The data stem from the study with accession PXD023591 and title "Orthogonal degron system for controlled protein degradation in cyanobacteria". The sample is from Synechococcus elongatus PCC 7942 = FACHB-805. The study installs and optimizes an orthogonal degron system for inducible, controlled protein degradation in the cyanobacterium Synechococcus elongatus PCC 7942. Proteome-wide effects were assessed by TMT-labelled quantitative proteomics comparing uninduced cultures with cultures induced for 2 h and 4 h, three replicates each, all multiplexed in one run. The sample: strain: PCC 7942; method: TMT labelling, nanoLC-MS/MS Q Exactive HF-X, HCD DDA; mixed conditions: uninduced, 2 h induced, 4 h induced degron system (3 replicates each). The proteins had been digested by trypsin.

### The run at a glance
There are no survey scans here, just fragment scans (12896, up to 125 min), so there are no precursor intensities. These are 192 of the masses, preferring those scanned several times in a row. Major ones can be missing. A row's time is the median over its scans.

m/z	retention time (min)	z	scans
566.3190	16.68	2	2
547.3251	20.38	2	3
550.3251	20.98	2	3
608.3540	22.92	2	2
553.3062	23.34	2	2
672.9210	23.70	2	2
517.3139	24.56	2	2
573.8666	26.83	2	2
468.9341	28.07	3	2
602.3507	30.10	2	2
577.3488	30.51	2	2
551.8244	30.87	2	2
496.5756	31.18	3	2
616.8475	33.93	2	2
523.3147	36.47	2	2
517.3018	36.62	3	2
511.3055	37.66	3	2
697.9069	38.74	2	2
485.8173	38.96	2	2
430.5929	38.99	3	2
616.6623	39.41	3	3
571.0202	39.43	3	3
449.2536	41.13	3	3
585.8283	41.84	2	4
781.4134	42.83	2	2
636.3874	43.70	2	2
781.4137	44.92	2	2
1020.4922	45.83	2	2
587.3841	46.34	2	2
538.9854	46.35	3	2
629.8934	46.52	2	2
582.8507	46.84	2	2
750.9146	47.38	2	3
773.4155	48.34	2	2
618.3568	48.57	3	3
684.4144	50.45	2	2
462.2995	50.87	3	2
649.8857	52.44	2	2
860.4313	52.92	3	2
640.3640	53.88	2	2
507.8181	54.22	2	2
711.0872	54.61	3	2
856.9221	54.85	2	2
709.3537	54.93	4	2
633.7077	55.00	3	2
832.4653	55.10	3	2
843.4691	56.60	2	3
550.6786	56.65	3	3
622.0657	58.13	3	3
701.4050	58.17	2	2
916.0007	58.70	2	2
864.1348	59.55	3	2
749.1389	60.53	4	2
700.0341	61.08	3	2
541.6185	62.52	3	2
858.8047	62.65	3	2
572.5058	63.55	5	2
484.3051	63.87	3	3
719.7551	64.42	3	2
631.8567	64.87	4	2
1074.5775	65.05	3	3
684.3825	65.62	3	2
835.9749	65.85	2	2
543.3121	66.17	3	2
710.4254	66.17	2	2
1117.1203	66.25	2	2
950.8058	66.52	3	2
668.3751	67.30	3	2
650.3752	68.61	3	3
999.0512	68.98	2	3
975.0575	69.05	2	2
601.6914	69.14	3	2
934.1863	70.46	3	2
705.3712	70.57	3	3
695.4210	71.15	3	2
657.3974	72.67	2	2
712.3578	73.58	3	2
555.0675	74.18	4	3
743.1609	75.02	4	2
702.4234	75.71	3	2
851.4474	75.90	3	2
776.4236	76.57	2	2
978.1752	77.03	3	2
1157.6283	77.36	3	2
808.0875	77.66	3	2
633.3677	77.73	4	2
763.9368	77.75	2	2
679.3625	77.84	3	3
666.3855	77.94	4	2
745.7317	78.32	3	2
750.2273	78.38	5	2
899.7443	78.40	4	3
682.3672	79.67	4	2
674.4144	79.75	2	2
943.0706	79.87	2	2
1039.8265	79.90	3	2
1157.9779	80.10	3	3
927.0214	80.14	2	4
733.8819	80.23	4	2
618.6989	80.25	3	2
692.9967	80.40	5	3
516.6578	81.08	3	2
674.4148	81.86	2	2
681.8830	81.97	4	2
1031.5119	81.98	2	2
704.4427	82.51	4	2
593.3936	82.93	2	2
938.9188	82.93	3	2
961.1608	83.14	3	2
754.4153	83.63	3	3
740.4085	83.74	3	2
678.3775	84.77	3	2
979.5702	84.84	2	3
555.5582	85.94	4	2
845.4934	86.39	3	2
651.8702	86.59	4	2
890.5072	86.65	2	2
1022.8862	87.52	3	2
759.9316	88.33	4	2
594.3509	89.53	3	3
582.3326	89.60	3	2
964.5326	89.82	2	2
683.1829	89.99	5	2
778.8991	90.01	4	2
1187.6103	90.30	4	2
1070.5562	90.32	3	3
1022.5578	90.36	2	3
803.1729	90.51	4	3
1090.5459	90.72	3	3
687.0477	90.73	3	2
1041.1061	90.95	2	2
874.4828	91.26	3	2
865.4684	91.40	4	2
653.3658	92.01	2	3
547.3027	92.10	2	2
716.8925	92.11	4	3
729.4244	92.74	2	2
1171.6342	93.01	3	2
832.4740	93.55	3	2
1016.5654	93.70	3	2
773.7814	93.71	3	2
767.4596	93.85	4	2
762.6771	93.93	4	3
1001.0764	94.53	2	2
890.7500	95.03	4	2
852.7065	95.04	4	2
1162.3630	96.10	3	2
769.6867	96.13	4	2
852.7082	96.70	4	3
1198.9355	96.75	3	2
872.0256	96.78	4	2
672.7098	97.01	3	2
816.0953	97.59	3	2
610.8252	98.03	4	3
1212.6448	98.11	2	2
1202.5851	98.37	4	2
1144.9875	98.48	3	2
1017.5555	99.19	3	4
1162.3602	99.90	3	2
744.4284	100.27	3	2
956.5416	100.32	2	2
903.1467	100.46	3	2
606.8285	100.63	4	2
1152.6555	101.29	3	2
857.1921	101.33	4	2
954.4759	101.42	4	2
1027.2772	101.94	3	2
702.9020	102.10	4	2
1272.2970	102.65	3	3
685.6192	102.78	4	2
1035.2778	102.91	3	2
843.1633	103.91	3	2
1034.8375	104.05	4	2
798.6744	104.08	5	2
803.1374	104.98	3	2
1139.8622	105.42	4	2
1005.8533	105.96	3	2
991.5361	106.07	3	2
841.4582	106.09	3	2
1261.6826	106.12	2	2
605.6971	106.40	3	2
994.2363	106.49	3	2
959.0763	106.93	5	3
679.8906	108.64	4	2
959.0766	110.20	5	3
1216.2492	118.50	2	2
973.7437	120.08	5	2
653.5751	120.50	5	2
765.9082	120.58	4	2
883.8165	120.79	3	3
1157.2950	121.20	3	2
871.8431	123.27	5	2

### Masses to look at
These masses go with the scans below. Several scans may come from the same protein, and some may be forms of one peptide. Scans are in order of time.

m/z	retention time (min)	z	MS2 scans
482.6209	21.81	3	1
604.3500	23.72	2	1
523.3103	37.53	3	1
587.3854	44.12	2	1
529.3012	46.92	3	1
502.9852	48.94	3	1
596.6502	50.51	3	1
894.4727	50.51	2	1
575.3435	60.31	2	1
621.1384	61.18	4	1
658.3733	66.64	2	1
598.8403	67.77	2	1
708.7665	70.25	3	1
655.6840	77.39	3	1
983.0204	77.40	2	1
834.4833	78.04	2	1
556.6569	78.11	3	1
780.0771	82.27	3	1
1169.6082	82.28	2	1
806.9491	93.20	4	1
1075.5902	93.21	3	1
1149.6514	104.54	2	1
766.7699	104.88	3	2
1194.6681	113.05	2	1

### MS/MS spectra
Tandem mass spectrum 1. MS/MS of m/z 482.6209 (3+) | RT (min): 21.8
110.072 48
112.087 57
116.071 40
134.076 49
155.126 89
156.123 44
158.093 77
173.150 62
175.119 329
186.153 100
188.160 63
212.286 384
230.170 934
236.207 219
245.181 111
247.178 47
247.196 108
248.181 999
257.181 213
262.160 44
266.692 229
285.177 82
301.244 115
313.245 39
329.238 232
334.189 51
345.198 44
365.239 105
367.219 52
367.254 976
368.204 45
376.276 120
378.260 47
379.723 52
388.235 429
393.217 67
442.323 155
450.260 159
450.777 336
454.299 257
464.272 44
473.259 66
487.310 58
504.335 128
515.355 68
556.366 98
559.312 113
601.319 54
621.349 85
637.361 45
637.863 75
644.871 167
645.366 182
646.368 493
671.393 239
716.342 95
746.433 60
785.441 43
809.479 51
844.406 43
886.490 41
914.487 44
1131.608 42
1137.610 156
Peaks accounted for:
- y1 +R, 175.119
- y2++ +K(tmt), 266.692
- y4++ +NE, 388.235
- y7++ +LND, 559.312
- b1 +(tmt)-V, 329.238
- b2 +L, 442.323
- b3 +N, 556.366
- b4 +D, 671.393
- b5 +N, 785.441
- b6 +E, 914.487
- y1-NH3, 158.093
- y2-NH3, 515.355
- y4-NH3++, 379.723
- a1, 301.244
- a6, 886.490
- Imm-R-NH3, 112.087
- whole tag, 230.170
Proposed peptide: (tmt)-VLNDNEK(tmt)R - very high, 99%
Protein: ATP-dependent zinc metalloprotease FtsH (ftsH, Q31NM5)

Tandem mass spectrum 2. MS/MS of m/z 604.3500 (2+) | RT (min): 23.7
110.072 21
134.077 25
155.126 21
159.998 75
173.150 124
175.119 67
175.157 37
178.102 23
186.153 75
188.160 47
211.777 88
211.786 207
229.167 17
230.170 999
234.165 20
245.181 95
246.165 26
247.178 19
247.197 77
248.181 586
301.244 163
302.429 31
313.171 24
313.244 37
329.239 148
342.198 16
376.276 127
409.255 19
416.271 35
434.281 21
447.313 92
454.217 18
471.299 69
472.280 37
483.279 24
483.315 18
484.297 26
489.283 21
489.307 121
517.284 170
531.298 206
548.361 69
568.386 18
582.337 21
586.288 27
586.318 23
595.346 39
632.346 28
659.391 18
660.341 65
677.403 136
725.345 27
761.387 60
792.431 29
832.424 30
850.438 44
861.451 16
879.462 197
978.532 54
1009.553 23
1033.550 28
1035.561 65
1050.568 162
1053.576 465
Peaks accounted for:
- y1 +K(tmt), 376.276
- y2 +A, 447.313
- y3 +T, 548.361
- y4 +E, 677.403
- y5 +D, 792.431
- y6 +S, 879.462
- b1 +(tmt)-V, 329.239
- b2 +S, 416.271
- b3 +D, 531.298
- b4 +E, 660.341
- b5 +T, 761.387
- b6 +A, 832.424
- y4-H2O, 659.391
- y6-H2O, 861.451
- a1, 301.244
- a4, 632.346
- precursor-H2O++, 595.346
- whole tag, 230.170
Proposed peptide: (tmt)-VSDETAK(tmt) - very high, 99%
Protein: ATP-dependent zinc metalloprotease FtsH (ftsH, Q31NM5)

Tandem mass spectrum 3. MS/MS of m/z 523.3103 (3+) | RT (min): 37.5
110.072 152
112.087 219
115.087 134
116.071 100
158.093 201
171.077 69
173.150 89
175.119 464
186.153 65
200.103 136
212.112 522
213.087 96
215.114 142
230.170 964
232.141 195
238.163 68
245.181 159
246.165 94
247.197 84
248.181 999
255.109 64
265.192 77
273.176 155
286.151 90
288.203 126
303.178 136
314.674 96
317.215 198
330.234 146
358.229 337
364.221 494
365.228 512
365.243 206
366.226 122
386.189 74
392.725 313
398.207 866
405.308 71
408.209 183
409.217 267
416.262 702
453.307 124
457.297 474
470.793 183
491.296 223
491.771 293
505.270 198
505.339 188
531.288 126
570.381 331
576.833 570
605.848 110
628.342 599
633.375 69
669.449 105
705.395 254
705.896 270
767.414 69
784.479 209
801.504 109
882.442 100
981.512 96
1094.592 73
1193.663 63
Peaks accounted for:
- y1 +R, 175.119
- y2 +G, 232.141
- y3 +A, 303.178
- y4 +L, 416.262
- y5 +D, 531.288
- y6 +P, 628.342
- y6++, 314.674
- y7++ +R, 392.725
- y11++, 605.848
- b1 +(tmt)-Q, 358.229
- b2 +V, 457.297
- b3 +L, 570.381
- b4 +V, 669.449
- b5 +D, 784.479
- b6++ +R, 470.793
- b8++ +PD, 576.833
- b9++ +L, 633.375
- y1-NH3, 158.093
- y2-NH3, 215.114
- y3-NH3, 286.151
- y7-NH3, 767.414
- y8-NH3, 882.442
- y9-NH3, 981.512
- y10-NH3, 1094.592
- y11-NH3, 1193.663
- a1, 330.234
- Imm-R-NH3, 112.087
- whole tag, 230.170
Proposed peptide: (tmt)-QVLVDRPDLAGR - very high, 99%
Protein: ATP-dependent zinc metalloprotease FtsH (ftsH, Q31NM5)

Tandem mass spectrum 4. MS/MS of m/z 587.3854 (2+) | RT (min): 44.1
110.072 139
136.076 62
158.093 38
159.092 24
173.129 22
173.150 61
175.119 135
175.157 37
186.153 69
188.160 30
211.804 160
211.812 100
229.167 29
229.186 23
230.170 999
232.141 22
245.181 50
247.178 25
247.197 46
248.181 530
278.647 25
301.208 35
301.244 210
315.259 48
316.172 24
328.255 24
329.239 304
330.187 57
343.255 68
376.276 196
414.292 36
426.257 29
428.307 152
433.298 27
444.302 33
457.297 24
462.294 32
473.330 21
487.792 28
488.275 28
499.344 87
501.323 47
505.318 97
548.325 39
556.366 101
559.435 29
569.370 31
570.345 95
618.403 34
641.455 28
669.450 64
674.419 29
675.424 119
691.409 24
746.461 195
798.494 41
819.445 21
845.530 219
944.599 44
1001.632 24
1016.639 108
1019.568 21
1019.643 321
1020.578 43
Peaks accounted for:
- y1 +K(tmt), 376.276
- y2 +E, 505.318
- y3 +L, 618.403
- y4 +G, 675.424
- y5 +A, 746.461
- y6 +V, 845.530
- b1 +(tmt)-V, 329.239
- b2 +V, 428.307
- b3 +A, 499.344
- b4 +G, 556.366
- b5 +L, 669.450
- b6 +E, 798.494
- a1, 301.244
- a5, 641.455
- whole tag, 230.170
Proposed peptide: (tmt)-VVAGLEK(tmt) - very high, 99%
Protein: ATP-dependent zinc metalloprotease FtsH (ftsH, Q31NM5)

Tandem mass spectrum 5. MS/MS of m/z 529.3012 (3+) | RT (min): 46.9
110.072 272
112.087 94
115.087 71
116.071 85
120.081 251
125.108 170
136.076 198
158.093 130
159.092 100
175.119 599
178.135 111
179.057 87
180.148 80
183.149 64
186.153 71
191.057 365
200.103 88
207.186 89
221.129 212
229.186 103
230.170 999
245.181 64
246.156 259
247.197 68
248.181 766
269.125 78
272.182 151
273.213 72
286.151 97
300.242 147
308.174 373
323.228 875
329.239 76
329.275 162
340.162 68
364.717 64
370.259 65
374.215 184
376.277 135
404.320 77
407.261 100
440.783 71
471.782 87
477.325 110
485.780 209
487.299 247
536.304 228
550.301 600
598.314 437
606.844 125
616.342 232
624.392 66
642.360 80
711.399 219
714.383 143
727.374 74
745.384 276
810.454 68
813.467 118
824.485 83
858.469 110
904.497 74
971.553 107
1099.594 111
Peaks accounted for:
- y1 +R, 175.119
- y3 +AQ, 374.215
- y4 +I, 487.299
- y5 +E, 616.342
- y6 +E, 745.384
- y7 +L, 858.469
- y8 +L, 971.553
- b3++ +(tmt)-NRD, 308.174
- b4++ +L, 364.717
- b6++ +LE, 485.780
- b7 +E, 1099.594
- b7++, 550.301
- b8++ +I, 606.844
- b9++ +A, 642.360
- y1-NH3, 158.093
- y2-NH3, 286.151
- y6-H2O, 727.374
- b3-NH3, 598.314
- b4-NH3, 711.399
- b5-NH3, 824.485
- Imm-R-NH3, 112.087
- whole tag, 230.170
Proposed peptide: (tmt)-NRDLLEEIAQR - very high, 99%
Protein: ATP-dependent zinc metalloprotease FtsH (ftsH, Q31NM5)

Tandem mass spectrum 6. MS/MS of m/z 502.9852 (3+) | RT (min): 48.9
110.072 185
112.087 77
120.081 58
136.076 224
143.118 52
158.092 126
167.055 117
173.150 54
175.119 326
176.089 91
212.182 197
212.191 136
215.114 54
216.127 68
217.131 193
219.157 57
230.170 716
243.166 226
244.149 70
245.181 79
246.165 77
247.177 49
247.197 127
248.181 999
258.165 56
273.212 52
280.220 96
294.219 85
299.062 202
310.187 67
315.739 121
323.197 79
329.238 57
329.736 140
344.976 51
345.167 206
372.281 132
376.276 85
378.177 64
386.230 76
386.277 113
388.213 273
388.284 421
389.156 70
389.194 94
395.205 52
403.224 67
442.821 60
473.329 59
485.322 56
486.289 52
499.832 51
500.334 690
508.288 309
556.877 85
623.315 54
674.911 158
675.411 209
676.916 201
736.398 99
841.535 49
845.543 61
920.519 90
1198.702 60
Peaks accounted for:
- y1 +R, 175.119
- y3 +YG, 395.205
- y4 +I, 508.288
- y5 +D, 623.315
- y6 +L, 736.398
- y8 +AI, 920.519
- b1++ +(tmt)-K(tmt), 294.219
- b2++ +A, 329.736
- b3++ +I, 386.277
- b4++ +L, 442.821
- b5++ +D, 500.334
- b6++ +I, 556.877
- y1-NH3, 158.092
- y2-NH3, 215.114
- y3-NH3, 378.177
- Imm-R-NH3, 112.087
- Imm-Y, 136.076
- whole tag, 230.170
Proposed peptide: (tmt)-K(tmt)AILDIYGR - very high, 99%
Protein: ATP-dependent zinc metalloprotease FtsH (ftsH, Q31NM5)

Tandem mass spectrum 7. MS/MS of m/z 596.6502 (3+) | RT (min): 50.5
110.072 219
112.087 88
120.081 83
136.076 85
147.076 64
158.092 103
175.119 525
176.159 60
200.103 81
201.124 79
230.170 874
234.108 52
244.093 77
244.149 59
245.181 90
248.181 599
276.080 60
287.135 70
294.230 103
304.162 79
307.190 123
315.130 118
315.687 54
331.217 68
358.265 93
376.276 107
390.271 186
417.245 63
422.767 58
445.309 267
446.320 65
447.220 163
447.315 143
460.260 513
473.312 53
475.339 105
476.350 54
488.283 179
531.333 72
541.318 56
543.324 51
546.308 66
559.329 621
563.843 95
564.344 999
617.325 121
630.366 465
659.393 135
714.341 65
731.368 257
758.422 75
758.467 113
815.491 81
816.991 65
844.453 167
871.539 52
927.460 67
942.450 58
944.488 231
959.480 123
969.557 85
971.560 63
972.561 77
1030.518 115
Peaks accounted for:
- y1 +R, 175.119
- y2 +E, 304.162
- y3 +I, 417.245
- y4 +A, 488.283
- y5 +E, 617.325
- y6 +N, 731.368
- y7 +L, 844.453
- y8 +D, 959.480
- y9 +A, 1030.518
- b1 +(tmt)-T, 331.217
- b2 +E, 460.260
- b3 +V, 559.329
- b4 +A, 630.366
- b5 +Q, 758.422
- b7 +AD, 944.488
- y1-NH3, 158.092
- y2-NH3, 287.135
- y6-NH3, 714.341
- y8-NH3, 942.450
- b3-H2O, 541.318
- b7-NH3, 927.460
- a3, 531.333
- int QAD, 315.130
- Imm-R-NH3, 112.087
- whole tag, 230.170
Proposed peptide: (tmt)-TEVAQADLNEAIER - very high, 99%
Protein: ATP-dependent zinc metalloprotease FtsH (ftsH, Q31NM5)

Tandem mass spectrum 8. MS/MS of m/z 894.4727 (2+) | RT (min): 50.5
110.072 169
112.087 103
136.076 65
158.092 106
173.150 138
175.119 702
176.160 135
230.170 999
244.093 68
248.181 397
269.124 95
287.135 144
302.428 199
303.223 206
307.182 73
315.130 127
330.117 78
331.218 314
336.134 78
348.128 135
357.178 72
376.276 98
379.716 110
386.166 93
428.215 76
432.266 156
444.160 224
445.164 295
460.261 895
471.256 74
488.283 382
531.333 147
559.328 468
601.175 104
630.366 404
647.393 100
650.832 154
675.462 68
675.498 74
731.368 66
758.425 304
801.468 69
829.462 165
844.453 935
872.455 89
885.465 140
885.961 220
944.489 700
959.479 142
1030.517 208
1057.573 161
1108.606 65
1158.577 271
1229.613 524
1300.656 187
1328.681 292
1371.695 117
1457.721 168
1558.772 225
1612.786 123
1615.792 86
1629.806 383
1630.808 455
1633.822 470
The same neutral mass as scan 7, in a different charge state and at about the same time. The peaks in common include that scan's b5, b7, y1, y4, y6, y7, y8 and y9.
Peaks accounted for:
- y1 +R, 175.119
- y4 +AIE, 488.283
- y6 +NE, 731.368
- y7 +L, 844.453
- y8 +D, 959.479
- y9 +A, 1030.517
- y10 +Q, 1158.577
- y11 +A, 1229.613
- y12 +V, 1328.681
- y13 +E, 1457.721
- b1 +(tmt)-T, 331.218
- b2 +E, 460.261
- b3 +V, 559.328
- b4 +A, 630.366
- b5 +Q, 758.425
- b6 +A, 829.462
- b7 +D, 944.489
- b8 +L, 1057.573
- b10 +NE, 1300.656
- b11 +A, 1371.695
- y1-NH3, 158.092
- y2-NH3, 287.135
- y4-NH3, 471.256
- a1, 303.223
- a2, 432.266
- a3, 531.333
- a6, 801.468
- precursor-H2O++, 885.465
- precursor-NH3++, 885.961
- int NE, 244.093
- int QAD, 315.130
- int LNE, 357.178
- int AQAD, 386.166
- int EVAQ, 428.215
- Imm-R-NH3, 112.087
- whole tag, 230.170
Proposed peptide: (tmt)-TEVAQADLNEAIER - very high, 99%
Protein: ATP-dependent zinc metalloprotease FtsH (ftsH, Q31NM5)

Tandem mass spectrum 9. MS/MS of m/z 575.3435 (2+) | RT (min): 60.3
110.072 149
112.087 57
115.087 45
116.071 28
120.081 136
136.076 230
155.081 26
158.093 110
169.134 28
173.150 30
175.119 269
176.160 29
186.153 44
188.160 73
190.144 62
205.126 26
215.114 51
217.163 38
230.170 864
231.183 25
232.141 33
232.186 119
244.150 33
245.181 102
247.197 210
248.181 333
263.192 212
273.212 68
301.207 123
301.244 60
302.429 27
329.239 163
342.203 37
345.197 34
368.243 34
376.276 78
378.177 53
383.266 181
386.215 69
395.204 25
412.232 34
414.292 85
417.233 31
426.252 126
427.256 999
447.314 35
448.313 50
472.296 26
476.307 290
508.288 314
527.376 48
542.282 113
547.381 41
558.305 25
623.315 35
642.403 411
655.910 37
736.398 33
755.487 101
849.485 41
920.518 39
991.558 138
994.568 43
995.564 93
Compared with scan 6, the neutral mass is about 357.26 Da lighter. Shared peaks include that scan's y1, y3, y4, y5 and y6.
Peaks accounted for:
- y1 +R, 175.119
- y2 +G, 232.141
- y3 +Y, 395.204
- y4 +I, 508.288
- y5 +D, 623.315
- y6 +L, 736.398
- y7 +I, 849.485
- b1 +(tmt)-A, 301.207
- b2 +I, 414.292
- b3 +L, 527.376
- b4 +D, 642.403
- b5 +I, 755.487
- y1-NH3, 158.093
- y2-NH3, 215.114
- y3-NH3, 378.177
- a1, 273.212
- int ILD, 342.203
- Imm-R-NH3, 112.087
- Imm-Y, 136.076
- whole tag, 230.170
Proposed peptide: (tmt)-AILDIYGR - very high, 99%
Protein: ATP-dependent zinc metalloprotease FtsH (ftsH, Q31NM5)

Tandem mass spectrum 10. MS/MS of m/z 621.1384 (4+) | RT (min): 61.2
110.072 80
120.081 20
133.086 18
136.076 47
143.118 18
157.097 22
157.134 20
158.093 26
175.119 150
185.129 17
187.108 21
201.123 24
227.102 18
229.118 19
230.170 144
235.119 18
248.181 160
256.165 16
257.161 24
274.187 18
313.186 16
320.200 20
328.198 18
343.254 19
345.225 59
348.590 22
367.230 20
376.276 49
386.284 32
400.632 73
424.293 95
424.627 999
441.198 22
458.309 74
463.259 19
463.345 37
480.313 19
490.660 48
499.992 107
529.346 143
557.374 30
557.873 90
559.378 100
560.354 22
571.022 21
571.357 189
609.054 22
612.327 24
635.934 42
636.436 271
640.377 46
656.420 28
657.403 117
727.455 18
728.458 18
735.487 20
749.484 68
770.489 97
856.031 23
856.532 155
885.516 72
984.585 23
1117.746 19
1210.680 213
Peaks accounted for:
- y1 +R, 175.119
- y2 +V, 274.187
- y3 +A, 345.225
- y4 +I, 458.309
- y5 +A, 529.346
- y6 +Q, 657.403
- y7 +L, 770.489
- y8 +D, 885.516
- y9 +V, 984.585
- y11 +PE, 1210.680
- b3+++ +(tmt)-K(tmt)VK(tmt), 348.590
- b4+++ +L, 386.284
- b5++ +D, 636.436
- b5+++, 424.627
- b7++ +PE, 749.484
- b7+++, 499.992
- b9++ +VD, 856.532
- b9+++, 571.357
- b10+++ +L, 609.054
- y1-NH3, 158.093
- y2-NH3, 257.161
- y3-NH3, 328.198
- y6-NH3, 640.377
- int AI-CO, 157.134
- int AI, 185.129
- int LD-CO, 201.123
- int PE, 227.102
- int LD, 229.118
- int AIA, 256.165
- int LQA, 313.186
- int DPEV, 441.198
- whole tag, 230.170
Proposed peptide: (tmt)-K(tmt)VK(tmt)LDPEVDLQAIAVR - very high, 99%
Protein: ATP-dependent zinc metalloprotease FtsH (ftsH, Q31NM5)

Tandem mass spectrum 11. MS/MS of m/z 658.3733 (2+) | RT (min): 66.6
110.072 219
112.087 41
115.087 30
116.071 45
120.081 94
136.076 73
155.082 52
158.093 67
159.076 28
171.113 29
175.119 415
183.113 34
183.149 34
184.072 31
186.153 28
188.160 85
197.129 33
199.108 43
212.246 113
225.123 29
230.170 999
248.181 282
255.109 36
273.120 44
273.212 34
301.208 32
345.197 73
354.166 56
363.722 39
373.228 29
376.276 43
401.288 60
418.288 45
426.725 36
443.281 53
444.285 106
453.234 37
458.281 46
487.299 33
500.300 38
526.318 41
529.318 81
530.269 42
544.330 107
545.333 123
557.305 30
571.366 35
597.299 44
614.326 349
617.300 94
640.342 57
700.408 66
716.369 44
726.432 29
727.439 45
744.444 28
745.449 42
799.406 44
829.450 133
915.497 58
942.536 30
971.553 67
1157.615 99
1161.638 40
Compared with scan 5, this peptide measures about 270.15 Da lighter. Shared peaks include scan 5's y1, y4 and y8. Shifted by that mass: that scan's b7 to 829.450 (b5 here).
Peaks accounted for:
- y1 +R, 175.119
- y4 +IAQ, 487.299
- y8, 971.553
- b1 +(tmt)-D, 345.197
- b2 +L, 458.281
- b3 +L, 571.366
- b4 +E, 700.408
- b5 +E, 829.450
- b6 +I, 942.536
- y1-NH3, 158.093
- Imm-R-NH3, 112.087
- whole tag, 230.170
Proposed peptide: (tmt)-DLLEEIAQR - very high, 99%
Protein: ATP-dependent zinc metalloprotease FtsH (ftsH, Q31NM5)

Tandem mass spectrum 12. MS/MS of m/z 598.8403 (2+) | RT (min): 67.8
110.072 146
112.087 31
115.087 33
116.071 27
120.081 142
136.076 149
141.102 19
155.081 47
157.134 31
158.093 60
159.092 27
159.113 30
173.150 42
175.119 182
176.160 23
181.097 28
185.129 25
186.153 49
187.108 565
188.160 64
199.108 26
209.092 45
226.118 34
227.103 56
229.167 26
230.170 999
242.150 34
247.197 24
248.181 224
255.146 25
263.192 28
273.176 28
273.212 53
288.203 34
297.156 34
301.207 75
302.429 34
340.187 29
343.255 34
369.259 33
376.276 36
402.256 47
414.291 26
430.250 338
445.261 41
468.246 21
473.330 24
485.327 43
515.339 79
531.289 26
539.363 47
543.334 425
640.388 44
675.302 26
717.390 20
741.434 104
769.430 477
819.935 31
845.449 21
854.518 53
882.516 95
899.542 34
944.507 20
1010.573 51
Peaks accounted for:
- y2 +PA, 187.108
- b1 +(tmt)-A, 301.207
- b2 +E, 430.250
- b3 +L, 543.334
- b4 +P, 640.388
- b5 +E, 769.430
- b6 +L, 882.516
- b7 +Q, 1010.573
- y3-H2O, 297.156
- a1, 273.212
- a2, 402.256
- a3, 515.339
- a5, 741.434
- a6, 854.518
- int ELP, 340.187
- int PELQ, 468.246
- whole tag, 230.170
Proposed peptide: (tmt)-AELPELQPA - very high, 99%
Protein: ATP-dependent zinc metalloprotease FtsH (ftsH, Q31NM5)

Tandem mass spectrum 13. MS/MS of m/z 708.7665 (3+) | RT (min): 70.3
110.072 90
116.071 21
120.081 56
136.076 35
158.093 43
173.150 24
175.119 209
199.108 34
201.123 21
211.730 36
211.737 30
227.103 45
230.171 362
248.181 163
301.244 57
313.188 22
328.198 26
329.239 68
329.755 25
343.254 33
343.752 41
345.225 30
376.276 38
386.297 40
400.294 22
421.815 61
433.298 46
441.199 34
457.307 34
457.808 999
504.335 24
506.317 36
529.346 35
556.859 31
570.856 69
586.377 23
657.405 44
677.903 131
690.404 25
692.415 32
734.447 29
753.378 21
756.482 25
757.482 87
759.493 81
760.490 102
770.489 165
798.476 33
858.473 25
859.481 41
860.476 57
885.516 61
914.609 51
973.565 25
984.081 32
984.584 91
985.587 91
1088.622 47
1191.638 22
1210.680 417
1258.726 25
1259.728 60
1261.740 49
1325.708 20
Relative to scan 10, the neutral mass is about 357.25 Da lighter. The peaks in common include scan 10's y1, y3, y5, y6, y7, y8, y9 and y11. Moved by the same mass, divided by the ion's charge: that scan's b5++ to 457.808 (b4++ here), b7++ to 570.856 (b6++ here), b9++ to 677.903 (b8++ here).
Peaks accounted for:
- y1 +R, 175.119
- y3 +AV, 345.225
- y5 +AI, 529.346
- y6 +Q, 657.405
- y7 +L, 770.489
- y8 +D, 885.516
- y9 +V, 984.584
- y11 +PE, 1210.680
- y12 +D, 1325.708
- b1 +(tmt)-V, 329.239
- b2++ +K(tmt), 343.752
- b3++ +L, 400.294
- b4 +D, 914.609
- b4++, 457.808
- b6++ +PE, 570.856
- b8++ +VD, 677.903
- b9++ +L, 734.447
- b10++ +Q, 798.476
- y1-NH3, 158.093
- y3-NH3, 328.198
- a1, 301.244
- int PE-CO, 199.108
- int PE, 227.103
- int LQA, 313.188
- int DPEV, 441.199
- int K(tmt)LD, 586.377
- whole tag, 230.171
- y9 M+1, 985.587
Proposed peptide: (tmt)-VK(tmt)LDPEVDLQAIAVR - very high, 99%
Protein: ATP-dependent zinc metalloprotease FtsH (ftsH, Q31NM5)

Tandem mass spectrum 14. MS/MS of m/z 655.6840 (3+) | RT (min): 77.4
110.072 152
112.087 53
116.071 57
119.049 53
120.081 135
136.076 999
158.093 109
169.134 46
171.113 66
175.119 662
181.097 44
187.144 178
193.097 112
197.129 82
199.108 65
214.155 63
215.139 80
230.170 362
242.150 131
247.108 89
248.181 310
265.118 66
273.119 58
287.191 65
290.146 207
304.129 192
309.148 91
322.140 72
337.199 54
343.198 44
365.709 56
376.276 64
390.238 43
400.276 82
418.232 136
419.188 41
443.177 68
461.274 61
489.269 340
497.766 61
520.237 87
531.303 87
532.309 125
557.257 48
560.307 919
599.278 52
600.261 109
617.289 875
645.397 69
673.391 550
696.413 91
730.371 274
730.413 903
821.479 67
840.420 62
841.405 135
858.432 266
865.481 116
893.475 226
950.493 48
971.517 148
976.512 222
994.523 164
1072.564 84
Peaks accounted for:
- y1 +R, 175.119
- y2 +D, 290.146
- y3 +E, 419.188
- y4 +T, 520.237
- y5 +P, 617.289
- y5++, 309.148
- y6 +L, 730.371
- y7 +Q, 858.432
- y8 +L, 971.517
- y9 +T, 1072.564
- b1 +(tmt)-G, 287.191
- b2 +M, 418.232
- b3 +A, 489.269
- b4 +A, 560.307
- b5 +L, 673.391
- b6 +G, 730.413
- b7 +Y, 893.475
- b8 +T, 994.523
- y1-NH3, 158.093
- y2-NH3, 273.119
- y5-H2O, 599.278
- y5-NH3, 600.261
- y7-H2O, 840.420
- y7-NH3, 841.405
- b8-H2O, 976.512
- a2, 390.238
- a3, 461.274
- a4, 532.309
- a5, 645.397
- a7, 865.481
- int LG, 171.113
- int PT-H2O, 181.097
- int TL-CO, 187.144
- int TL-H2O, 197.129
- int PT, 199.108
- int LQ-CO, 214.155
- int TL, 215.139
- int LQ, 242.150
- int YT-H2O, 247.108
- int YT, 265.118
- int GYT-H2O, 304.129
- int GYT, 322.140
- int TLQ, 343.198
- int PTED, 443.177
- Imm-R-NH3, 112.087
- Imm-Y, 136.076
- whole tag, 230.170
Proposed peptide: (tmt)-GMAALGYTLQLPTEDR - very high, 99%
Protein: ATP-dependent zinc metalloprotease FtsH (ftsH, Q31NM5)

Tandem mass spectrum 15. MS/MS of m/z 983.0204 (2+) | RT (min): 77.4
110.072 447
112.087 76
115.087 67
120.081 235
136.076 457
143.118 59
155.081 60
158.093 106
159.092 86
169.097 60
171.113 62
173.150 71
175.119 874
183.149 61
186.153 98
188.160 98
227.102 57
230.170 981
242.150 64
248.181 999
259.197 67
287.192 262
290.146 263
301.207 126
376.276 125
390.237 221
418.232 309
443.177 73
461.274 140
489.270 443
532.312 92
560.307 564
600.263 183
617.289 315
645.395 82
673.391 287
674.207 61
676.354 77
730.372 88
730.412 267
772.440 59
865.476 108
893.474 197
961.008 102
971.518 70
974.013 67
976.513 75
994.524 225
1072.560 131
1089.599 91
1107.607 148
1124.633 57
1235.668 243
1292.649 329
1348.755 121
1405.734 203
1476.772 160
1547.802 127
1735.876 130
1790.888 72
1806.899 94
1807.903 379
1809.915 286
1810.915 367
Same neutral mass as scan 14, at another charge and at about the same time. Recurring here: that scan's b7, b8, y1, y2, y5, y6, y8 and y9.
Peaks accounted for:
- y1 +R, 175.119
- y2 +D, 290.146
- y5 +PTE, 617.289
- y6 +L, 730.372
- y8 +LQ, 971.518
- y9 +T, 1072.560
- y11 +GY, 1292.649
- y12 +L, 1405.734
- y13 +A, 1476.772
- y14 +A, 1547.802
- b1 +(tmt)-G, 287.192
- b2 +M, 418.232
- b3 +A, 489.270
- b4 +A, 560.307
- b5 +L, 673.391
- b6 +G, 730.412
- b7 +Y, 893.474
- b8 +T, 994.524
- b9 +L, 1107.607
- b10 +Q, 1235.668
- b11 +L, 1348.755
- y1-NH3, 158.093
- y5-NH3, 600.263
- b8-H2O, 976.513
- b9-H2O, 1089.599
- a1, 259.197
- a2, 390.237
- a3, 461.274
- a4, 532.312
- a5, 645.395
- a7, 865.476
- precursor-H2O++, 974.013
- int LG-CO, 143.118
- int LG, 171.113
- int LQ, 242.150
- int PTED, 443.177
- Imm-R-NH3, 112.087
- Imm-Y, 136.076
- whole tag, 230.170
Proposed peptide: (tmt)-GMAALGYTLQLPTEDR - very high, 99%
Protein: ATP-dependent zinc metalloprotease FtsH (ftsH, Q31NM5)

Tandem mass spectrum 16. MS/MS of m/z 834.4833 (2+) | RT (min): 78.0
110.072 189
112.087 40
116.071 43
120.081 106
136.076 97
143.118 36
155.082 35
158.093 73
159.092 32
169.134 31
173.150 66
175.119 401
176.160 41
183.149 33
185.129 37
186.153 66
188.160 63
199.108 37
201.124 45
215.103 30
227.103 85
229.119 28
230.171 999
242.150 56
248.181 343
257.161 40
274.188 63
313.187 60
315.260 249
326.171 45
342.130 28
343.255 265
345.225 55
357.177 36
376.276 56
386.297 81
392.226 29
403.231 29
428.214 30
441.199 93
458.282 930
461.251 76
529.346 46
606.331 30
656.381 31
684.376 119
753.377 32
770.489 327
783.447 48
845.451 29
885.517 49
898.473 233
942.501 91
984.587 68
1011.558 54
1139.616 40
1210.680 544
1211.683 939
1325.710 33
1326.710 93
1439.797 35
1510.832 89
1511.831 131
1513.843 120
Compared with scan 13, the neutral mass is about 456.33 Da lighter. The peaks in common include scan 13's y1, y3, y5, y7, y8, y9, y11 and y12. Shifted by that mass: that scan's b4 to 458.282 (b2 here).
Peaks accounted for:
- y1 +R, 175.119
- y2 +V, 274.188
- y3 +A, 345.225
- y5 +AI, 529.346
- y7 +LQ, 770.489
- y8 +D, 885.517
- y9 +V, 984.587
- y11 +PE, 1210.680
- y12 +D, 1325.710
- b1 +(tmt)-L, 343.255
- b2 +D, 458.282
- b4 +PE, 684.376
- b5 +V, 783.447
- b6 +D, 898.473
- b7 +L, 1011.558
- b8 +Q, 1139.616
- y1-NH3, 158.093
- y2-NH3, 257.161
- a1, 315.260
- a4, 656.381
- int AI, 185.129
- int PE-CO, 199.108
- int EV-CO, 201.124
- int VD, 215.103
- int PE, 227.103
- int EV, 229.119
- int LQ, 242.150
- int LQA, 313.187
- int PEV, 326.171
- int DPE, 342.130
- int DLQ, 357.177
- int DLQA, 428.214
- int DPEV, 441.199
- Imm-R-NH3, 112.087
- whole tag, 230.171
Proposed peptide: (tmt)-LDPEVDLQAIAVR - very high, 99%
Protein: ATP-dependent zinc metalloprotease FtsH (ftsH, Q31NM5)

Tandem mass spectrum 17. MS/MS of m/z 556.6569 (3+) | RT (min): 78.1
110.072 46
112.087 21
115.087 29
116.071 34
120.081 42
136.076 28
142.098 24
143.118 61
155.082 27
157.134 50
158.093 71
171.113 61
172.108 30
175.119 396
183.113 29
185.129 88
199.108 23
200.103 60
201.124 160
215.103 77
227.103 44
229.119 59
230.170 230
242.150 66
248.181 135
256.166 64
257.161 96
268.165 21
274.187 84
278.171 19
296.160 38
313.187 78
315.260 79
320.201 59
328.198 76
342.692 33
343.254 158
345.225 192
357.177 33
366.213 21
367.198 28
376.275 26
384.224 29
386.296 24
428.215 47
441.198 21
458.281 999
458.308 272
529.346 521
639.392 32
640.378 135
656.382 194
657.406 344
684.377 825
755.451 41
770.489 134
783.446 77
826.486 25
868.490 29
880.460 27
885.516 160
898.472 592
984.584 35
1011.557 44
The same neutral mass as scan 16, in a different charge state and at about the same time. Recurring here: that scan's b7, y1, y2, y3, y5, y7, y8 and y9.
Peaks accounted for:
- y1 +R, 175.119
- y2 +V, 274.187
- y3 +A, 345.225
- y4 +I, 458.308
- y5 +A, 529.346
- y6 +Q, 657.406
- y7 +L, 770.489
- y8 +D, 885.516
- y9 +V, 984.584
- b1 +(tmt)-L, 343.254
- b2 +D, 458.281
- b4 +PE, 684.377
- b5 +V, 783.446
- b6 +D, 898.472
- b7 +L, 1011.557
- y1-NH3, 158.093
- y2-NH3, 257.161
- y3-NH3, 328.198
- y6-NH3, 640.378
- y8-NH3, 868.490
- b6-H2O, 880.460
- a1, 315.260
- a4, 656.382
- a5, 755.451
- int AV-CO, 143.118
- int AI-CO, 157.134
- int AV, 171.113
- int QA-CO, 172.108
- int AI, 185.129
- int PE-CO, 199.108
- int QA, 200.103
- int EV-CO, 201.124
- int VD, 215.103
- int PE, 227.103
- int EV, 229.119
- int LQ, 242.150
- int AIA, 256.166
- int LQA, 313.187
- int DLQ, 357.177
- int QAIA, 384.224
- int DLQA, 428.215
- int DPEV, 441.198
- Imm-R-NH3, 112.087
- whole tag, 230.170
Proposed peptide: (tmt)-LDPEVDLQAIAVR - very high, 99%
Protein: ATP-dependent zinc metalloprotease FtsH (ftsH, Q31NM5)

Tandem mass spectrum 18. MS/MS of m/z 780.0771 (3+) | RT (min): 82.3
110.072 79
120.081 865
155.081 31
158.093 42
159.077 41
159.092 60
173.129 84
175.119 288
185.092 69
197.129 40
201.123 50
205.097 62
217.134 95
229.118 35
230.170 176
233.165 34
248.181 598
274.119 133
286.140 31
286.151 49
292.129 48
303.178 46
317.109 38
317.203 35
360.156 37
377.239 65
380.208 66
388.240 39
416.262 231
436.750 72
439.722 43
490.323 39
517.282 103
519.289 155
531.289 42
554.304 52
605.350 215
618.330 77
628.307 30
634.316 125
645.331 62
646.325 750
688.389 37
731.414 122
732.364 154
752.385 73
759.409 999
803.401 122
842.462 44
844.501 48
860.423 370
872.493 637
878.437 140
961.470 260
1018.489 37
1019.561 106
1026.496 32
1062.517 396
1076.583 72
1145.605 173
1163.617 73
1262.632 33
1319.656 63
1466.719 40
Peaks accounted for:
- y1 +R, 175.119
- y2 +Q, 303.178
- y3 +L, 416.262
- y4 +D, 531.289
- y5 +N, 645.331
- y6 +S, 732.364
- y7 +A, 803.401
- y8 +G, 860.423
- y9 +T, 961.470
- y10 +T, 1062.517
- y12 +SI, 1262.632
- y13 +G, 1319.656
- y14 +F, 1466.719
- b1 +(tmt)-S, 317.203
- b2 +A, 388.240
- b3 +E, 517.282
- b4 +E, 646.325
- b5 +I, 759.409
- b6 +I, 872.493
- b7 +F, 1019.561
- b8 +G, 1076.583
- b9 +S, 1163.617
- y1-NH3, 158.093
- y2-NH3, 286.151
- b9-H2O, 1145.605
- a4, 618.330
- a5, 731.414
- a6, 844.501
- int TG, 159.077
- int SI-CO, 173.129
- int SI, 201.123
- int FG, 205.097
- int DL, 229.118
- int FGS-H2O, 274.119
- int FGS, 292.129
- int SND, 317.109
- Imm-F, 120.081
- whole tag, 230.170
Proposed peptide: (tmt)-SAEEIIFGSITTGASNDLQR - very high, 99%
Protein: ATP-dependent zinc metalloprotease FtsH (ftsH, Q31NM5)

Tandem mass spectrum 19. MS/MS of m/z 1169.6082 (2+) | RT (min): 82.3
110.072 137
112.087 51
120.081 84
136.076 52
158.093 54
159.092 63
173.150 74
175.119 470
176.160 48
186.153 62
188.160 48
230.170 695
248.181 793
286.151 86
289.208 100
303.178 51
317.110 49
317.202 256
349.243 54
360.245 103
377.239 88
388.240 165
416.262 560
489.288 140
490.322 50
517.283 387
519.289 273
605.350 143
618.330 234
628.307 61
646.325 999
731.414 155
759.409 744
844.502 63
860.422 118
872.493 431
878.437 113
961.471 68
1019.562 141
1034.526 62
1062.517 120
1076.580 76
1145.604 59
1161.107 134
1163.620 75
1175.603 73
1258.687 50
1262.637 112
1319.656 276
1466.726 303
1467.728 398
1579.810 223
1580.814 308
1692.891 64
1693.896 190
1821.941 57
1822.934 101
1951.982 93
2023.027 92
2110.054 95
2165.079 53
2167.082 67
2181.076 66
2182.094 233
The same neutral mass as scan 18, in a different charge state and at about the same time. Recurring here: that scan's y2, y3, y8, y9, y10, y12, y13 and y14.
Peaks accounted for:
- y1 +R, 175.119
- y2 +Q, 303.178
- y3 +L, 416.262
- y8, 860.422
- y9 +T, 961.471
- y10 +T, 1062.517
- y11 +I, 1175.603
- y12 +S, 1262.637
- y13 +G, 1319.656
- y14 +F, 1466.726
- y15 +I, 1579.810
- y16 +I, 1692.891
- y17 +E, 1821.941
- b1 +(tmt)-S, 317.202
- b2 +A, 388.240
- b3 +E, 517.283
- b4 +E, 646.325
- b5 +I, 759.409
- b6 +I, 872.493
- b7 +F, 1019.562
- b8 +G, 1076.580
- b9 +S, 1163.620
- b15, 1693.896
- y1-NH3, 158.093
- y2-NH3, 286.151
- b9-H2O, 1145.604
- b10-H2O, 1258.687
- a1, 289.208
- a2, 360.245
- a3, 489.288
- a4, 618.330
- a5, 731.414
- a6, 844.502
- int SND, 317.110
- Imm-R-NH3, 112.087
- Imm-F, 120.081
- whole tag, 230.170
- y14 M+1, 1467.728
- y15 M+1, 1580.814
- y17 M+1, 1822.934
Proposed peptide: (tmt)-SAEEIIFGSITTGASNDLQR - very high, 99%
Protein: ATP-dependent zinc metalloprotease FtsH (ftsH, Q31NM5)

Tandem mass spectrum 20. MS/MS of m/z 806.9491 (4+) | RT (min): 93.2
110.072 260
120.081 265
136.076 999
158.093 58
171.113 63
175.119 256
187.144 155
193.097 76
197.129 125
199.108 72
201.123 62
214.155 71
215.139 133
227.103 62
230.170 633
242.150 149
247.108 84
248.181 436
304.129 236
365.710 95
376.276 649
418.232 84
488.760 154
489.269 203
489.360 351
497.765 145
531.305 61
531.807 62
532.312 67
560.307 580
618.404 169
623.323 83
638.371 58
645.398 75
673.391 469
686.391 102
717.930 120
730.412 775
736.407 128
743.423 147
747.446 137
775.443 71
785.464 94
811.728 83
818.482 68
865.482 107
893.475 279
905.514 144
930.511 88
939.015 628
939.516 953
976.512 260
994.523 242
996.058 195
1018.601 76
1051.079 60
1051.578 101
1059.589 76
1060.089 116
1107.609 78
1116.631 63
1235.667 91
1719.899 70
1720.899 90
Relative to scan 14, the neutral mass is about 1259.74 Da heavier. The peaks in common include scan 14's b2, b3, b4, b5, b6, b7 and b8. Moved by the same mass, divided by the ion's charge: scan 14's y5++ to 939.015 (y14++ here).
Peaks accounted for:
- y1 +K(tmt), 376.276
- y2 +L, 489.360
- y3 +E, 618.404
- y4 +E, 747.446
- y5 +A, 818.482
- y6 +S, 905.514
- y7 +L, 1018.601
- y10++ +RFL, 717.930
- y11++ +D, 775.443
- y14++ +PTE, 939.015
- y16++ +QL, 1059.589
- b2 +(tmt)-GM, 418.232
- b3 +A, 489.269
- b4 +A, 560.307
- b5 +L, 673.391
- b6 +G, 730.412
- b7 +Y, 893.475
- b8 +T, 994.523
- b9 +L, 1107.609
- b10 +Q, 1235.667
- y4-NH3++, 365.710
- y16-NH3++, 1051.079
- b8-H2O, 976.512
- a4, 532.312
- a5, 645.398
- a7, 865.482
- int LG, 171.113
- int TL-CO, 187.144
- int TL-H2O, 197.129
- int PT, 199.108
- int LS, 201.123
- int LQ-CO, 214.155
- int TL, 215.139
- int LQ, 242.150
- Imm-F, 120.081
- Imm-Y, 136.076
- whole tag, 230.170
- y14++ M+1, 939.516
- y16-NH3++ M+1, 1051.578
- y16++ M+1, 1060.089
Proposed peptide: (tmt)-GMAALGYTLQLPTEDRFLLSAEELK(tmt) - very high, 99%
Protein: ATP-dependent zinc metalloprotease FtsH (ftsH, Q31NM5)

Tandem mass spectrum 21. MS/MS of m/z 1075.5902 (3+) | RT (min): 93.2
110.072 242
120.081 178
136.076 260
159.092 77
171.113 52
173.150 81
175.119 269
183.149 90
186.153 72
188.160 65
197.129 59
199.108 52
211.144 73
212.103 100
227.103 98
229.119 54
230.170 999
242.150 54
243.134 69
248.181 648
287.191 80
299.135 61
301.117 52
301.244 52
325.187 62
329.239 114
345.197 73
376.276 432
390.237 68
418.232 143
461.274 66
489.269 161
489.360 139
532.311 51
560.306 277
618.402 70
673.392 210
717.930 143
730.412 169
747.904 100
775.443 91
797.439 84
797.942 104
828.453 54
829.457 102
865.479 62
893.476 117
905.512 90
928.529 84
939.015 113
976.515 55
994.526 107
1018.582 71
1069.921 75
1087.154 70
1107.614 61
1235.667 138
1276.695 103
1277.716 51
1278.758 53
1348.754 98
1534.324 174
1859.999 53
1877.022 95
The same neutral mass as scan 20, at another charge and at about the same time. Shared peaks include that scan's b10, y1, y2, y3, y6, y10++, y11++ and y14++.
Peaks accounted for:
- y1 +K(tmt), 376.276
- y2 +L, 489.360
- y3 +E, 618.402
- y6 +SAE, 905.512
- y9 +FLL, 1278.758
- y10++ +R, 717.930
- y11++ +D, 775.443
- y14 +PTE, 1877.022
- y14++, 939.015
- y20++, 1276.695
- b1 +(tmt)-G, 287.191
- b2 +M, 418.232
- b3 +A, 489.269
- b4 +A, 560.306
- b5 +L, 673.392
- b6 +G, 730.412
- b7 +Y, 893.476
- b8 +T, 994.526
- b9 +L, 1107.614
- b10 +Q, 1235.667
- b11 +L, 1348.754
- y14-NH3, 1859.999
- b8-H2O, 976.515
- a2, 390.237
- a3, 461.274
- a4, 532.311
- a7, 865.479
- precursor-NH3+++, 1069.921
- int LG, 171.113
- int LP-CO, 183.149
- int PT, 199.108
- int LP, 211.144
- int LQ, 242.150
- int EL, 243.134
- Imm-F, 120.081
- Imm-Y, 136.076
- whole tag, 230.170
Proposed peptide: (tmt)-GMAALGYTLQLPTEDRFLLSAEELK(tmt) - very high, 99%
Protein: ATP-dependent zinc metalloprotease FtsH (ftsH, Q31NM5)

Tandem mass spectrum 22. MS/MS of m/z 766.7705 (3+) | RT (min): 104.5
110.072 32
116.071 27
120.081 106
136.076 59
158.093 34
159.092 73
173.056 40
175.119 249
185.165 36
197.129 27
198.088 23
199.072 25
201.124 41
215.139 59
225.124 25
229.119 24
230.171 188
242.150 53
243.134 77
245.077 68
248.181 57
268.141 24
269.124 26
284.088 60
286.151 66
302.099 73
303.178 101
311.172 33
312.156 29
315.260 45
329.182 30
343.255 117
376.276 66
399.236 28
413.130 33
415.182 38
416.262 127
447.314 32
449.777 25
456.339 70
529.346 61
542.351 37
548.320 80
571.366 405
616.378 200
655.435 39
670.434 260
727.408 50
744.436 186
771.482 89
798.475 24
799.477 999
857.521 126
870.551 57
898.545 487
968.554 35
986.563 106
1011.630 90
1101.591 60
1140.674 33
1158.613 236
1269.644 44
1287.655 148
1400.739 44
Peaks accounted for:
- y1 +R, 175.119
- y2 +Q, 303.178
- y3 +L, 416.262
- y4 +L, 529.346
- y5 +S, 616.378
- y6 +Q, 744.436
- y7 +L, 857.521
- y8 +E, 986.563
- y9 +D, 1101.591
- y10 +G, 1158.613
- y11 +E, 1287.655
- y12 +I, 1400.739
- b1 +(tmt)-I, 343.255
- b2 +L, 456.339
- b3 +D, 571.366
- b4 +V, 670.434
- b5 +E, 799.477
- b6 +V, 898.545
- b7 +I, 1011.630
- b8 +E, 1140.674
- y1-NH3, 158.093
- y2-NH3, 286.151
- y3-NH3, 399.236
- y6-NH3, 727.408
- y8-H2O, 968.554
- y11-H2O, 1269.644
- a1, 315.260
- a5, 771.482
- a6, 870.551
- int GD, 173.056
- int SL, 201.124
- int IE-CO, 215.139
- int IE-H2O, 225.124
- int LD, 229.119
- int LQ, 242.150
- int IE, 243.134
- int DE, 245.077
- int EGD-H2O, 284.088
- int EGD, 302.099
- int LQS-H2O, 311.172
- int LQS, 329.182
- int IEGD, 415.182
- whole tag, 230.171
Proposed peptide: (tmt)-ILDVEVIEGDELQSLLQR - high, 90%
Protein: ATP-dependent zinc metalloprotease FtsH (ftsH, Q31NM5)

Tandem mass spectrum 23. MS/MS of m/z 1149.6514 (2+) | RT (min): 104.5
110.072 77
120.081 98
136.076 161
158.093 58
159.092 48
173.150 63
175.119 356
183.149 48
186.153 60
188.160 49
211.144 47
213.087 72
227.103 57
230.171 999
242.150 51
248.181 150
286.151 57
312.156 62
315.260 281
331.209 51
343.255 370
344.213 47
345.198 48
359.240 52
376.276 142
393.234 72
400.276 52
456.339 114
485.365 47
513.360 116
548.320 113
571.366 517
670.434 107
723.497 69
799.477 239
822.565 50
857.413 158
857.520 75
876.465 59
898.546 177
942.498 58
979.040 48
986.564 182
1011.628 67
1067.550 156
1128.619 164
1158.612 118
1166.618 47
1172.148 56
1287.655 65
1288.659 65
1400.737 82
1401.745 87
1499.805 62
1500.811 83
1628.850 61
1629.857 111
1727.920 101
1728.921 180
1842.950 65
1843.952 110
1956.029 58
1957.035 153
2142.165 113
The same neutral mass as scan 22, at another charge and at about the same time. The peaks in common include that scan's b6, b7, y1, y7, y8, y10, y11 and y12.
Peaks accounted for:
- y1 +R, 175.119
- y7, 857.520
- y8 +E, 986.564
- y10 +GD, 1158.612
- y11 +E, 1287.655
- y12 +I, 1400.737
- y13 +V, 1499.805
- y14 +E, 1628.850
- y15 +V, 1727.920
- y16 +D, 1842.950
- y17 +L, 1956.029
- b1 +(tmt)-I, 343.255
- b2 +L, 456.339
- b3 +D, 571.366
- b4 +V, 670.434
- b5 +E, 799.477
- b6 +V, 898.546
- b7 +I, 1011.628
- y1-NH3, 158.093
- y2-NH3, 286.151
- a1, 315.260
- int LQ, 242.150
- whole tag, 230.171
- y11 M+1, 1288.659
- y12 M+1, 1401.745
- y13 M+1, 1500.811
- y14 M+1, 1629.857
- y15 M+1, 1728.921
- y16 M+1, 1843.952
Proposed peptide: (tmt)-ILDVEVIEGDELQSLLQR - high, 90%
Protein: ATP-dependent zinc metalloprotease FtsH (ftsH, Q31NM5)
Probable co-eluting peptide: (tmt)-LGIPIVAM(ox)LDTNC(cam)DPDVVDVPIPGNDDAIR (3+, m/z 1150.60): y3 359.240, b2 400.276, b3 513.360, b5 723.497, b6 822.565, y8 857.413, y10 1067.550, y11 1166.618

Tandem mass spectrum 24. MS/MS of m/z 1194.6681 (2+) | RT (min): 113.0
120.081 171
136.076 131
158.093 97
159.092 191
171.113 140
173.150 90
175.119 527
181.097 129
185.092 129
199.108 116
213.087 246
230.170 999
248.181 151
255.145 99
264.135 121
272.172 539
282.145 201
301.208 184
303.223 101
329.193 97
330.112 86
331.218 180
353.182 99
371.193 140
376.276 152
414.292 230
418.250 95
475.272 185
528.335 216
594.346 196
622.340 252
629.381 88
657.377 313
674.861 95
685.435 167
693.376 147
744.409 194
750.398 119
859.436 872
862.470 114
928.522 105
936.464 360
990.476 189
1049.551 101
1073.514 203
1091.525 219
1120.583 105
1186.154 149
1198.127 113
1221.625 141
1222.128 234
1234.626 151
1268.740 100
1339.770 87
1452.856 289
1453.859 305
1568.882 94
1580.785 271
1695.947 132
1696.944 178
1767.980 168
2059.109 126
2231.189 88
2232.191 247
Peaks accounted for:
- y1 +R, 175.119
- y7, 685.435
- y9 +NE, 928.522
- y12 +NLI, 1268.740
- y13 +A, 1339.770
- y14 +L, 1452.856
- y17 +GAD, 1695.947
- b1 +(tmt)-T, 331.218
- b2 +S, 418.250
- b3 +G, 475.272
- b4 +F, 622.340
- b5 +A, 693.376
- b6 +G, 750.398
- b8 +AD, 936.464
- b9 +L, 1049.551
- b10 +A, 1120.583
- b11 +N, 1234.626
- y1-NH3, 158.093
- a1, 303.223
- a4, 594.346
- precursor-NH3++, 1186.154
- int ADLA, 371.193
- Imm-F, 120.081
- whole tag, 230.170
- y14 M+1, 1453.859
- y17 M+1, 1696.944
Proposed peptide: (tmt)-TSGFAGADLANLINEAALLAAR - high, 90%
Protein: ATP-dependent zinc metalloprotease FtsH (ftsH, Q31NM5)

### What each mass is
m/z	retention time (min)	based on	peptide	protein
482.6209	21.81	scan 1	(tmt)-VLNDNEK(tmt)R	ftsH
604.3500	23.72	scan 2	(tmt)-VSDETAK(tmt)	ftsH
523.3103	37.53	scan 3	(tmt)-QVLVDRPDLAGR	ftsH
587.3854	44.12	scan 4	(tmt)-VVAGLEK(tmt)	ftsH
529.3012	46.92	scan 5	(tmt)-NRDLLEEIAQR	ftsH
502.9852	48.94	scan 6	(tmt)-K(tmt)AILDIYGR	ftsH
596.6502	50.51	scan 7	(tmt)-TEVAQADLNEAIER	ftsH
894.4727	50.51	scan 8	(tmt)-TEVAQADLNEAIER	ftsH
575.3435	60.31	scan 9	(tmt)-AILDIYGR	ftsH
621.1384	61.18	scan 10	(tmt)-K(tmt)VK(tmt)LDPEVDLQAIAVR	ftsH
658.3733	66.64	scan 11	(tmt)-DLLEEIAQR	ftsH
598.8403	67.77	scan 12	(tmt)-AELPELQPA	ftsH
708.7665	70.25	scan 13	(tmt)-VK(tmt)LDPEVDLQAIAVR	ftsH
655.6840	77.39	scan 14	(tmt)-GMAALGYTLQLPTEDR	ftsH
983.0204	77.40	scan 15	(tmt)-GMAALGYTLQLPTEDR	ftsH
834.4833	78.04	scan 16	(tmt)-LDPEVDLQAIAVR	ftsH
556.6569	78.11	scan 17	(tmt)-LDPEVDLQAIAVR	ftsH
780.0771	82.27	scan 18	(tmt)-SAEEIIFGSITTGASNDLQR	ftsH
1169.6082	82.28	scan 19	(tmt)-SAEEIIFGSITTGASNDLQR	ftsH
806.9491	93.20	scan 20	(tmt)-GMAALGYTLQLPTEDRFLLSAEELK(tmt)	ftsH
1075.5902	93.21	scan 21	(tmt)-GMAALGYTLQLPTEDRFLLSAEELK(tmt)	ftsH
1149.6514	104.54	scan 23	(tmt)-ILDVEVIEGDELQSLLQR	ftsH
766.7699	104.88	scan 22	(tmt)-ILDVEVIEGDELQSLLQR	ftsH
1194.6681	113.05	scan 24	(tmt)-TSGFAGADLANLINEAALLAAR	ftsH

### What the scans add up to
- Scans 1, 2, 3, 4, 5, 6, 7, 8, 9, 10, 11, 12, 13, 14, 15, 16, 17, 18, 19, 20, 21, 22, 23 and 24: 18 peptides of ATP-dependent zinc metalloprotease FtsH (ftsH, Q31NM5). These scans cover residues 335-393, 397-417, 421-428, 459-483, 494-513, 556-562 and 586-623 of its 623 residues.